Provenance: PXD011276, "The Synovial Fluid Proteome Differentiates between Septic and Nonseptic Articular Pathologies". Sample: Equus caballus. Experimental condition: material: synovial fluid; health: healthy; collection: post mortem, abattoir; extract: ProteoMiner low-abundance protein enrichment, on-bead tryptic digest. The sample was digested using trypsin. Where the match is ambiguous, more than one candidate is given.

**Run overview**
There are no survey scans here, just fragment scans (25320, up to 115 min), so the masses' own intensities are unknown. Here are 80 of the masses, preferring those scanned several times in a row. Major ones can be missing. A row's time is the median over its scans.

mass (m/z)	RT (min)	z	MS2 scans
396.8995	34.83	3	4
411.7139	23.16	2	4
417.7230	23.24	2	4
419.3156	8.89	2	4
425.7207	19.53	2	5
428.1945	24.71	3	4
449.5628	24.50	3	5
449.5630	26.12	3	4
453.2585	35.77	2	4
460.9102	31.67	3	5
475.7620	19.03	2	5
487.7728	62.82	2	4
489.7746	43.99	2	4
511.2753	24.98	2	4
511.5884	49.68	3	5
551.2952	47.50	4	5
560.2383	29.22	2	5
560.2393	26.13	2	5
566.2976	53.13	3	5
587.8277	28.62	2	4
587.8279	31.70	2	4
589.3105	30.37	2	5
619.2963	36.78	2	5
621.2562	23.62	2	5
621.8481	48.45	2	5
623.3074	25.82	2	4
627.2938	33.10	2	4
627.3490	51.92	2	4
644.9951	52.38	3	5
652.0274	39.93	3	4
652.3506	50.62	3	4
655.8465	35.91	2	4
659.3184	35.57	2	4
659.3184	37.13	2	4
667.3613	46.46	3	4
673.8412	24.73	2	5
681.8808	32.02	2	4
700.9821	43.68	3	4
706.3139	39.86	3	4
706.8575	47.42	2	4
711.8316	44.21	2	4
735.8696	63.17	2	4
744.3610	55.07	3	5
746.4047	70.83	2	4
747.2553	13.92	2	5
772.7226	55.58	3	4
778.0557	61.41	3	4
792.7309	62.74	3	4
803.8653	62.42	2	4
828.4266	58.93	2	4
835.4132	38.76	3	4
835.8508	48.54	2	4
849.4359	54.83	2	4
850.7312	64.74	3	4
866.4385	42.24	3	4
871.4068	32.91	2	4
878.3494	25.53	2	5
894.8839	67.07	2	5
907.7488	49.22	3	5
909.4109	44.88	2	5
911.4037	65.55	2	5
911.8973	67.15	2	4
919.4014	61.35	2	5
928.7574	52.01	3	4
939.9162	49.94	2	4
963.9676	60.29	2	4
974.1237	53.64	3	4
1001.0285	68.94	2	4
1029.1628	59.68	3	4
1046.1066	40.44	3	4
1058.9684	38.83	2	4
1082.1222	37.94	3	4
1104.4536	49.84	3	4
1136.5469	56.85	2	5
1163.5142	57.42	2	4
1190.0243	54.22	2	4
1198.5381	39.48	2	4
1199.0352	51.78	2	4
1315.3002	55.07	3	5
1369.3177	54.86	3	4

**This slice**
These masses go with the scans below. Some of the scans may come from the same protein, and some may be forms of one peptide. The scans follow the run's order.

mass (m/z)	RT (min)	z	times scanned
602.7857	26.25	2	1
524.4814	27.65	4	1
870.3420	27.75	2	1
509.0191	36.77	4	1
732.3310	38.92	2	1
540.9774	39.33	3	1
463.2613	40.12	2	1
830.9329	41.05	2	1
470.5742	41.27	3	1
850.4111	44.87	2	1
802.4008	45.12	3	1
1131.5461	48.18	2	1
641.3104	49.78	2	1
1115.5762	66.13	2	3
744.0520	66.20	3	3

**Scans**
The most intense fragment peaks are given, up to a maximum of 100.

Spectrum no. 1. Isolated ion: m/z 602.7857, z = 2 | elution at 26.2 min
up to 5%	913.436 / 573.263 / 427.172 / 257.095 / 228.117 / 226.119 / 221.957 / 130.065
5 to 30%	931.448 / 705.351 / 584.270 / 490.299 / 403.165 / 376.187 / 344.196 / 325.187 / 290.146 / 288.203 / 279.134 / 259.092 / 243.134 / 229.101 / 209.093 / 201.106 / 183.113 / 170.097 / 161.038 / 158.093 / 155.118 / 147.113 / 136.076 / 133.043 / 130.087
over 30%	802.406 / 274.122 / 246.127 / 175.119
First choice: C[Carbamidomethyl]LEPGGSSELR
P(correct): 0.99
Protein: Aminopeptidase B (RNPEP, F6Y2D5)
Interpreted peaks: y1 at 175.119, y2 at 288.203, y7 at 705.351, y8 at 802.406, y9 at 931.448, b2 at 274.122, b3 at 403.165, y1-NH3 at 158.093, y9-H2O at 913.436, a1 at 133.043, a2 at 246.127, internal LE at 243.134

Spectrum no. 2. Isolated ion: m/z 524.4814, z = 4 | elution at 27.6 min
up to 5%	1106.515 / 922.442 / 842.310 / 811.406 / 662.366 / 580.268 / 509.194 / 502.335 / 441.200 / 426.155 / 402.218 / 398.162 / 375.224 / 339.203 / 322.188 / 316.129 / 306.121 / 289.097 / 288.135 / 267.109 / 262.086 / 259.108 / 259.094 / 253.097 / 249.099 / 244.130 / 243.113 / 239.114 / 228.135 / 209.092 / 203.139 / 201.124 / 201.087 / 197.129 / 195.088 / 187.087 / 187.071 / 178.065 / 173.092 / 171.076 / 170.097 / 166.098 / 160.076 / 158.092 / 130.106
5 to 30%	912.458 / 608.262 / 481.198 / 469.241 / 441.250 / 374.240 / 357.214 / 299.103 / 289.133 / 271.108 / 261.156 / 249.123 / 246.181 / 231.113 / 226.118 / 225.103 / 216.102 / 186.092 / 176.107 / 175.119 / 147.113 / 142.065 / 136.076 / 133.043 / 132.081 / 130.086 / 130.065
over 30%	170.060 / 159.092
First choice: WEFTC[Carbamidomethyl]QHGEEEC[Carbamidomethyl]KLNK
P(correct): 0.90
Protein: Gamma-interferon-inducible lysosomal thiol reductase (IFI30, F7BN14)
Interpreted peaks: y1 at 147.113, y2 at 261.156, y3 at 374.240, y4 at 502.335, y5 at 662.366, y9 at 1106.515, b2 at 316.129, y1-NH3 at 130.086, y2-NH3 at 244.130, y3-NH3 at 357.214, a2 at 288.135, internal C[Carbamidomethyl]KL at 402.218, internal C[Carbamidomethyl]QH at 426.155, immonium C(cam) at 133.043, immonium W at 159.092

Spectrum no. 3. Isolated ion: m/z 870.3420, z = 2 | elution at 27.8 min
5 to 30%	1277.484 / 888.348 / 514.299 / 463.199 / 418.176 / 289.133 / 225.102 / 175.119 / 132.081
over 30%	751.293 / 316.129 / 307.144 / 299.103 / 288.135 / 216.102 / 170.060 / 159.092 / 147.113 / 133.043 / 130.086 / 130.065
Relative to scan 2, this peptide measures about 355.23 Da lighter. The peaks in common include scan 2's b2 and y1. Moved by the same mass: that scan's y5 to 307.144 (y2 here), y9 to 751.293 (y6 here).
First choice: WEFTC[Carbamidomethyl]QHGEEEC[Carbamidomethyl]K
P(correct): 0.99
Protein: Gamma-interferon-inducible lysosomal thiol reductase (IFI30, F7BN14)
Interpreted peaks: y1 at 147.113, y2 at 307.144, y6 at 751.293, y7 at 888.348, y10 at 1277.484, b2 at 316.129, b3 at 463.199, y1-NH3 at 130.086, y2-H2O at 289.133, y3-H2O at 418.176, a2 at 288.135, immonium C(cam) at 133.043, immonium W at 159.092

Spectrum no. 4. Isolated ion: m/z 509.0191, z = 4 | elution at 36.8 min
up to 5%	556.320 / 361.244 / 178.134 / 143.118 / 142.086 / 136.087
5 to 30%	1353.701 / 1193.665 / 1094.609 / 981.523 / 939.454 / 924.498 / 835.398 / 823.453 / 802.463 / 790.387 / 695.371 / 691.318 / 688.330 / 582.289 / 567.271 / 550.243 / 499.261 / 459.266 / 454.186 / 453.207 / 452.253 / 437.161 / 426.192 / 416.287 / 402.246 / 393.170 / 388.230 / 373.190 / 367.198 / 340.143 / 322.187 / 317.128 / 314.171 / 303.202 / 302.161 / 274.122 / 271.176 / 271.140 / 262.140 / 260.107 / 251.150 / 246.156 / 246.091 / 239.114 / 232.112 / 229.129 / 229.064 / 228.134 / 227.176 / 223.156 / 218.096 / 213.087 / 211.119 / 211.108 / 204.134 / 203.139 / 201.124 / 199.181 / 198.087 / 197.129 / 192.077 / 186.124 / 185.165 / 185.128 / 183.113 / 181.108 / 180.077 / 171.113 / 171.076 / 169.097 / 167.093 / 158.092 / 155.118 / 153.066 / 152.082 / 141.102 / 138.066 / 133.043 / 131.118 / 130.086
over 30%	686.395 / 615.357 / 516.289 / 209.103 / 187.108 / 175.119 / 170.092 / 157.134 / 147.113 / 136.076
First choice: INMAHLC[Carbamidomethyl]VIGTHAVNGVAR
P(correct): 0.99
Protein: Alpha-1,4 glucan phosphorylase (PYGB, F6ZD04)
Interpreted peaks: y1 at 175.119, y2 at 246.156, y4 at 402.246, y5 at 516.289, y6 at 615.357, y7 at 686.395, y8 at 823.453, y9 at 924.498, y10 at 981.523, y11 at 1094.609, y12 at 1193.665, y13 at 1353.701, b2 at 228.134, b5 at 567.271, b8 at 939.454, y1-NH3 at 158.092, y2-NH3 at 229.129, y5-NH3 at 499.261, b2-NH3 at 211.108, b5-NH3 at 550.243, internal VNG at 271.140, internal NMA at 317.128, internal AHL at 322.187, internal MAH at 340.143, internal LC[Carbamidomethyl]V at 373.190, internal NMAH at 454.186, immonium C(cam) at 133.043

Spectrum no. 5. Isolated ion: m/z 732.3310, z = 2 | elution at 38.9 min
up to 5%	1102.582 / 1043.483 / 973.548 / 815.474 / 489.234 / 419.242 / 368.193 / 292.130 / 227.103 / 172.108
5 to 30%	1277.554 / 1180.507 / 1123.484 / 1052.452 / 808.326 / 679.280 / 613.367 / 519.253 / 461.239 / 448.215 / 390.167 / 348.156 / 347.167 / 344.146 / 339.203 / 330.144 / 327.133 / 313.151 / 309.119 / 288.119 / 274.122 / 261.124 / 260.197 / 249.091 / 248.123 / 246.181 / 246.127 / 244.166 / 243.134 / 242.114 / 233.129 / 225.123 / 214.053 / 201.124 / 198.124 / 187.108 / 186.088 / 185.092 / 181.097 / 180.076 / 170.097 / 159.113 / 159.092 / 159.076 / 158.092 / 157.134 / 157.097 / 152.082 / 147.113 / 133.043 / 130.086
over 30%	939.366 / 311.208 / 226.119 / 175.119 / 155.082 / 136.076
First choice: VSPGAIMEC[Carbamidomethyl]ATGDR
P(correct): 0.90
Protein: Gamma-interferon-inducible lysosomal thiol reductase (IFI30, F7BN14)
Interpreted peaks: y1 at 175.119, y3 at 347.167, y4 at 448.215, y5 at 519.253, y6 at 679.280, y7 at 808.326, y8 at 939.366, y9 at 1052.452, y10 at 1123.484, y11 at 1180.507, y12 at 1277.554, b2 at 187.108, y1-NH3 at 158.092, y3-NH3 at 330.144, a2 at 159.113, internal PGA at 226.119, internal SPG at 242.114, internal SPGA at 313.151, internal PGAI at 339.203, immonium C(cam) at 133.043

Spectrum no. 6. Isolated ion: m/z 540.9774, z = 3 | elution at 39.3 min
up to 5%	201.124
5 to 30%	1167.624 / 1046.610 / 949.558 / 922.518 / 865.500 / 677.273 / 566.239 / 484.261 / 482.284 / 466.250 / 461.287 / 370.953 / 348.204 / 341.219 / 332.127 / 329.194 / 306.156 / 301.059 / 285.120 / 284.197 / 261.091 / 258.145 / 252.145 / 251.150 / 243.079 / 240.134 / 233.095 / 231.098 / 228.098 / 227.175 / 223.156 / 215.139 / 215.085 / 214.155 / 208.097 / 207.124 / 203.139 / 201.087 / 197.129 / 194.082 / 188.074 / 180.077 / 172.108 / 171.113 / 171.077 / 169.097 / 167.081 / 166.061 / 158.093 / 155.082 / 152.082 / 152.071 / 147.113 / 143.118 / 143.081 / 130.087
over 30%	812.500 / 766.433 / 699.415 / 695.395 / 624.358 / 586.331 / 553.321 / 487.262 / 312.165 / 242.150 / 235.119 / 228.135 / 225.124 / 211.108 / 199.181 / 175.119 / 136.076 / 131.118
First choice: VQLLGSTGVAAAAGLHR
P(correct): 0.99
Protein: Alpha-N-acetylglucosaminidase (NAGLU, F6V812)
Interpreted peaks: y1 at 175.119, y4 at 482.284, y5 at 553.321, y6 at 624.358, y7 at 695.395, y7++ at 348.204, y8 at 766.433, y9 at 865.500, y10 at 922.518, y13 at 1167.624, b2 at 228.135, b3 at 341.219, y1-NH3 at 158.093, b2-NH3 at 211.108, internal LGS-H2O at 240.134, internal LGS at 258.145, internal LLG at 284.197
Looks chimeric with: LQMEAPHIIVGTPGR/3 at m/z 540.30, with b2 at 242.150, y3 at 329.194, y5 at 487.262, y6 at 586.331, y7 at 699.415, y8 at 812.500, y9 at 949.558, y10 at 1046.610

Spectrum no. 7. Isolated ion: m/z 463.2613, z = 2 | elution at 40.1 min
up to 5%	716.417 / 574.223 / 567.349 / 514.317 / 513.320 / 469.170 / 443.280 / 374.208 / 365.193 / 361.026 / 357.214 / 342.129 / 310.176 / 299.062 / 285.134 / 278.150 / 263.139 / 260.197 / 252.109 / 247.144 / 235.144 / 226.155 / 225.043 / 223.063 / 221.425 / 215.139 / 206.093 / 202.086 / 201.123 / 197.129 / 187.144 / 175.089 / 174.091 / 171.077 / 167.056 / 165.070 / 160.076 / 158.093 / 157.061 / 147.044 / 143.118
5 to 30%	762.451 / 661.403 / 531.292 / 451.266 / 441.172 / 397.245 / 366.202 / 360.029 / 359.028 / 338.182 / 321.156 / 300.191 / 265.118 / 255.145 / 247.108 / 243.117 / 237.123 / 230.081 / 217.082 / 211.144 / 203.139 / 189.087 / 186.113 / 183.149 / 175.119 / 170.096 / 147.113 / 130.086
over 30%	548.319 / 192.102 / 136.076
First choice: YTLPLYR
P(correct): 0.99
Protein: Aminopeptidase B (RNPEP, F6Y2D5)
Interpreted peaks: y1 at 175.119, y2 at 338.182, y3 at 451.266, y4 at 548.319, y5 at 661.403, y6 at 762.451, b2 at 265.118, y1-NH3 at 158.093, y2-NH3 at 321.156, y4-NH3 at 531.292, b2-H2O at 247.108, a2 at 237.123, internal LP-CO at 183.149, internal TL-CO at 187.144, internal TL-H2O at 197.129, internal LP at 211.144, internal TL at 215.139, internal PLY at 374.208, immonium Y at 136.076

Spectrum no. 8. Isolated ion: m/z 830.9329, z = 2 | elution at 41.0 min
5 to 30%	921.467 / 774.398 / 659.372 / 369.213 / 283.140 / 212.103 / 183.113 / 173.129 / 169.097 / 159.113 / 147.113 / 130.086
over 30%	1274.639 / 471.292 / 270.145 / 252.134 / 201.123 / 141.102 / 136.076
First choice: ISSVPANAFDSTPNLK
P(correct): 0.90
Protein: Podocan (PODN, A0A9L0TSA6)
Interpreted peaks: y1 at 147.113, y4 at 471.292, y6 at 659.372, y7 at 774.398, y8 at 921.467, y12 at 1274.639, b2 at 201.123, y1-NH3 at 130.086, b2-H2O at 183.113, b3-H2O at 270.145, b4-H2O at 369.213, a2 at 173.129, internal PA-CO at 141.102, internal PA at 169.097, internal PN at 212.103, internal PAN at 283.140

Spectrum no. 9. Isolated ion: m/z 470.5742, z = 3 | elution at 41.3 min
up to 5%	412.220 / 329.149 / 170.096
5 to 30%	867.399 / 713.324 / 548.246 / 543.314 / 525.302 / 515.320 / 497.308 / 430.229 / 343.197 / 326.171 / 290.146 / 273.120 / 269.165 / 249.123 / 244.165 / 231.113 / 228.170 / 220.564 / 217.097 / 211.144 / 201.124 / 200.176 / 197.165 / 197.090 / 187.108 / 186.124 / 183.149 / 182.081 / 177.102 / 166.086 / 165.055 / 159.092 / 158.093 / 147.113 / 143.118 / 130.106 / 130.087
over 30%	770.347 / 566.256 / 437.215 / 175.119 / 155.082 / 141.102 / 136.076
First choice: KVDSIPGFEFDR
P(correct): 0.99
Protein: Aminopeptidase B (RNPEP, F6Y2D5)
Interpreted peaks: y1 at 175.119, y2 at 290.146, y3 at 437.215, y4 at 566.256, y5 at 713.324, y6 at 770.347, y7 at 867.399, b2 at 228.170, b3 at 343.197, b4 at 430.229, b5 at 543.314, y1-NH3 at 158.093, y2-NH3 at 273.120, y4-H2O at 548.246, b2-NH3 at 211.144, b3-NH3 at 326.171, b4-H2O at 412.220, b5-H2O at 525.302, a2 at 200.176, a5 at 515.320, internal PG at 155.082, internal SI at 201.124

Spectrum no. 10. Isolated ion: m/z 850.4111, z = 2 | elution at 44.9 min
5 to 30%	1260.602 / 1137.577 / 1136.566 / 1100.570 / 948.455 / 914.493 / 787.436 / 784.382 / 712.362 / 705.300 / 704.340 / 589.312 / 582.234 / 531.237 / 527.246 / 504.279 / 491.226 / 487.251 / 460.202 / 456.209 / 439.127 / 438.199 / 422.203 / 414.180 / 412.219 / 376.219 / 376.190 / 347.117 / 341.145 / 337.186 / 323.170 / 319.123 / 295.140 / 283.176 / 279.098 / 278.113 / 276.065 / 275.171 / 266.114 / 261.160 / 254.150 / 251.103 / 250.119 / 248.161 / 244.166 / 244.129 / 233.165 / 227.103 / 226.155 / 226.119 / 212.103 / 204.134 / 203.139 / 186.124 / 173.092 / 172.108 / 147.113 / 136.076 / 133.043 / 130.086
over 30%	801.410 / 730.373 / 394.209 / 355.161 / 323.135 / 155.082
First choice: EGPGVC[Carbamidomethyl]WLAPEQTAGK
P(correct): 0.99
Protein: Aminopeptidase B (RNPEP, F6Y2D5)
Interpreted peaks: y1 at 147.113, y2 at 204.134, y3 at 275.171, y4 at 376.219, y5 at 504.279, y7 at 730.373, y8 at 801.410, y9 at 914.493, y10 at 1100.570, y11 at 1260.602, b4 at 341.145, y1-NH3 at 130.086, y2-H2O at 186.124, y5-NH3 at 487.251, y7-H2O at 712.362, y8-NH3 at 784.382, b3-H2O at 266.114, b4-H2O at 323.135, b5-H2O at 422.203, b6-H2O at 582.234, internal GP at 155.082, internal TA at 173.092, internal GPG at 212.103, internal PE at 227.103, internal PGV at 254.150, internal C[Carbamidomethyl]W-CO at 319.123, internal C[Carbamidomethyl]W at 347.117, internal PEQ at 355.161, internal PGVC[Carbamidomethyl] at 414.180, internal PEQT at 456.209, internal C[Carbamidomethyl]WL at 460.202, internal PEQTA at 527.246, internal C[Carbamidomethyl]WLA at 531.237, immonium C(cam) at 133.043

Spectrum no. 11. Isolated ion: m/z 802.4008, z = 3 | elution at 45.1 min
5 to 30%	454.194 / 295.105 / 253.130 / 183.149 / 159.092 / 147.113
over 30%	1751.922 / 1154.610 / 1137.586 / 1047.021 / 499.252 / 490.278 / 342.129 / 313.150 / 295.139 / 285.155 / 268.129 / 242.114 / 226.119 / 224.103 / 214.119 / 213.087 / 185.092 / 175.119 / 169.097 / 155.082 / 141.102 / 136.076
First choice: APGSPDEPSSQVVPFYTRPFAR
P(correct): 0.90
Protein: Aminopeptidase B (RNPEP, F6Y2D5)
Interpreted peaks: y1 at 175.119, y4 at 490.278, y9 at 1154.610, y15 at 1751.922, y18++ at 1047.021, b2 at 169.097, b3 at 226.119, b4 at 313.150, y9-NH3 at 1137.586, b4-H2O at 295.139, a2 at 141.102, a4 at 285.155, internal PG at 155.082, internal SP at 185.092, internal PD at 213.087, internal PGS-H2O at 224.103, internal PGS at 242.114, internal PDE at 342.129, internal PGSPD at 454.194, internal PSSQV at 499.252, immonium Y at 136.076

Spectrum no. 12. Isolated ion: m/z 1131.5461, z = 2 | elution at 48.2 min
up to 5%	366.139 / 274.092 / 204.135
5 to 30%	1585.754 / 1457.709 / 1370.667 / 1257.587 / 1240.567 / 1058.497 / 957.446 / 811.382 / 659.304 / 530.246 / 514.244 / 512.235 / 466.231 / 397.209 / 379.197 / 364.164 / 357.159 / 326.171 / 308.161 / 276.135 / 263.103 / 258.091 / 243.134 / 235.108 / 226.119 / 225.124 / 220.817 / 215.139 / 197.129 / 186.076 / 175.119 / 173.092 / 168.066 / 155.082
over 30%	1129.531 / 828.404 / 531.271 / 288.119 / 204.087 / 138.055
First choice: EITADFQSLQATEPAEPC[Carbamidomethyl]VR
P(correct): 0.90
Protein: Cytokine like 1 (CYTL1, F6WCB7)
Interpreted peaks: y1 at 175.119, y4 at 531.271, y7 at 828.404, y8 at 957.446, y9 at 1058.497, y10 at 1129.531, y11 at 1257.587, y12 at 1370.667, y13 at 1457.709, y14 at 1585.754, b2 at 243.134, b5 at 530.246, y4-NH3 at 514.244, y7-NH3 at 811.382, y11-NH3 at 1240.567, b2-H2O at 225.124, b3-H2O at 326.171, b4-H2O at 397.209, b5-H2O at 512.235, b6-H2O at 659.304, a2 at 215.139, internal TA-H2O at 155.082, internal TA at 173.092, internal DF-CO at 235.108, internal PC[Carbamidomethyl] at 258.091, internal DF at 263.103, internal FQ at 276.135, internal TAD at 288.119, internal PC[Carbamidomethyl]V at 357.159

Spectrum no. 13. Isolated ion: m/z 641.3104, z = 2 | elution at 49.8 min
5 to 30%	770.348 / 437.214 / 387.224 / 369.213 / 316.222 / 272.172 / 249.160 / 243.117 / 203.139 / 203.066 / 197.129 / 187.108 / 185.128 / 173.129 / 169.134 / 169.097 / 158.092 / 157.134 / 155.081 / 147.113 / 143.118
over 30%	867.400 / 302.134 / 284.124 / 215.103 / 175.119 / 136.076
Against scan 9, the neutral mass is about 128.09 Da lighter. Recurring here: that scan's y1, y3, y6 and y7. Moved by the same mass: that scan's b3 to 215.103 (b2 here), b4 to 302.134 (b3 here).
First choice: VDSIPGFEFDR
P(correct): 0.99
Protein: Aminopeptidase B (RNPEP, F6Y2D5)
Interpreted peaks: y1 at 175.119, y3 at 437.214, y6 at 770.348, y7 at 867.400, b2 at 215.103, b3 at 302.134, y1-NH3 at 158.092, b3-H2O at 284.124, a2 at 187.108, internal PG at 155.081, internal DS at 203.066

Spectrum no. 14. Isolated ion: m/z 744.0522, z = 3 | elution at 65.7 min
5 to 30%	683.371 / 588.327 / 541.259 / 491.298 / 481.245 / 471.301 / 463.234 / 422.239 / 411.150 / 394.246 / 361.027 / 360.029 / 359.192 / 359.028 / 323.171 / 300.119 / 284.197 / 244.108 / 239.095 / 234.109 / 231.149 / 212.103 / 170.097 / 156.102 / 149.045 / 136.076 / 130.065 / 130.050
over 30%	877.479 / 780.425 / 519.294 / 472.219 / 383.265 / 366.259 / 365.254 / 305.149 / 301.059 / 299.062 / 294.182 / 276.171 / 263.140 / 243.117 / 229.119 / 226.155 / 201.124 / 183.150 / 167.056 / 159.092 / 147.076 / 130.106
First choice: DIWGVEPSDLQIPPPNLPKD
P(correct): 0.90
Protein: Alpha-1,4 glucan phosphorylase (PYGB, F6ZD04)
Interpreted peaks: y3 at 359.192, y6 at 683.371, y7 at 780.425, y8 at 877.479, b2 at 229.119, b4 at 472.219, a2 at 201.124, internal PSD at 300.119, internal PPNL at 422.239, internal PPPNL at 519.294, internal PSDLQ at 541.259, immonium W at 159.092

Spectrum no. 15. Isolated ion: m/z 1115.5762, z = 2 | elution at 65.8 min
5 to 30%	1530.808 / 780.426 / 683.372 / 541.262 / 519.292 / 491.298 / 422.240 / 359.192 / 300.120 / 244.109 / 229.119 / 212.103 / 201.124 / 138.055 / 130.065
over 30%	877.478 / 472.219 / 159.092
The same neutral mass as scan 14, in a different charge state and at about the same time. Recurring here: scan 14's b2, b4, y3, y6, y7 and y8.
First choice: DIWGVEPSDLQIPPPNLPKD
P(correct): 0.90
Protein: Alpha-1,4 glucan phosphorylase (PYGB, F6ZD04)
Interpreted peaks: y3 at 359.192, y6 at 683.372, y7 at 780.426, y8 at 877.478, y14 at 1530.808, b2 at 229.119, b4 at 472.219, a2 at 201.124, internal PN at 212.103, internal WG at 244.109, internal PSD at 300.120, internal PPNL at 422.240, internal PPPNL at 519.292, internal PSDLQ at 541.262, immonium W at 159.092

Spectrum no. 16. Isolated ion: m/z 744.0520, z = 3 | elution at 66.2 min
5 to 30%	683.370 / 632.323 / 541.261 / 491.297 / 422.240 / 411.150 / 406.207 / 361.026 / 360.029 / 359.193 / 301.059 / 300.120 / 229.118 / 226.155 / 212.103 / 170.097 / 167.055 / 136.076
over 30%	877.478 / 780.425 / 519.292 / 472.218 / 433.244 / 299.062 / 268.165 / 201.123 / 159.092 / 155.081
Same precursor as scan 14. The peaks in common include scan 14's b2, b4, y3, y6, y7 and y8.
First choice: DIWGVEPSDLQIPPPNLPKD
P(correct): 0.90
Protein: Alpha-1,4 glucan phosphorylase (PYGB, F6ZD04)
Interpreted peaks: y3 at 359.193, y6 at 683.370, y7 at 780.425, y8 at 877.478, b2 at 229.118, b4 at 472.218, a2 at 201.123, internal PN at 212.103, internal PK at 226.155, internal PSD at 300.120, internal PPPN at 406.207, internal PPNL at 422.240, internal PPPNL at 519.292, internal PSDLQ at 541.261, immonium W at 159.092

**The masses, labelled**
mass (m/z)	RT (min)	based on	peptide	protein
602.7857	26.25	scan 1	C[Carbamidomethyl]LEPGGSSELR	RNPEP
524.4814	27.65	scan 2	WEFTC[Carbamidomethyl]QHGEEEC[Carbamidomethyl]KLNK	IFI30
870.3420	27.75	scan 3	WEFTC[Carbamidomethyl]QHGEEEC[Carbamidomethyl]K	IFI30
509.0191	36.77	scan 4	INMAHLC[Carbamidomethyl]VIGTHAVNGVAR	PYGB
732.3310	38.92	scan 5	VSPGAIMEC[Carbamidomethyl]ATGDR	IFI30
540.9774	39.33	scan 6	VQLLGSTGVAAAAGLHR	NAGLU
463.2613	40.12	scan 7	YTLPLYR	RNPEP
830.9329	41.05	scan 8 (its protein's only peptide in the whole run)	ISSVPANAFDSTPNLK	PODN (rests on one peptide)
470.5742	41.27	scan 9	KVDSIPGFEFDR	RNPEP
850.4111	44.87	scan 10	EGPGVC[Carbamidomethyl]WLAPEQTAGK	RNPEP
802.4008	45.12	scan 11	APGSPDEPSSQVVPFYTRPFAR	RNPEP
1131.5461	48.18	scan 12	EITADFQSLQATEPAEPC[Carbamidomethyl]VR	CYTL1
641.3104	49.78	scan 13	VDSIPGFEFDR	RNPEP
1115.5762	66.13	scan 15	DIWGVEPSDLQIPPPNLPKD	PYGB
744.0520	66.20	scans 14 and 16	DIWGVEPSDLQIPPPNLPKD	PYGB

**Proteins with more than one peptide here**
- Scans 1, 7, 9, 10, 11 and 13: 6 peptides of Aminopeptidase B (RNPEP, F6Y2D5). These scans cover residues 111-121, 143-164, 193-208, 517-528 and 650-656 of its 697 residues.
- Scans 2, 3 and 5: 3 peptides of Gamma-interferon-inducible lysosomal thiol reductase (IFI30, F7BN14). These scans cover residues 109-124 and 166-179 of its 246 residues.
- Scans 4, 14, 15 and 16: 2 peptides of Alpha-1,4 glucan phosphorylase (PYGB, F6ZD04). These scans cover residues 440-458 and 824-843 of its 843 residues.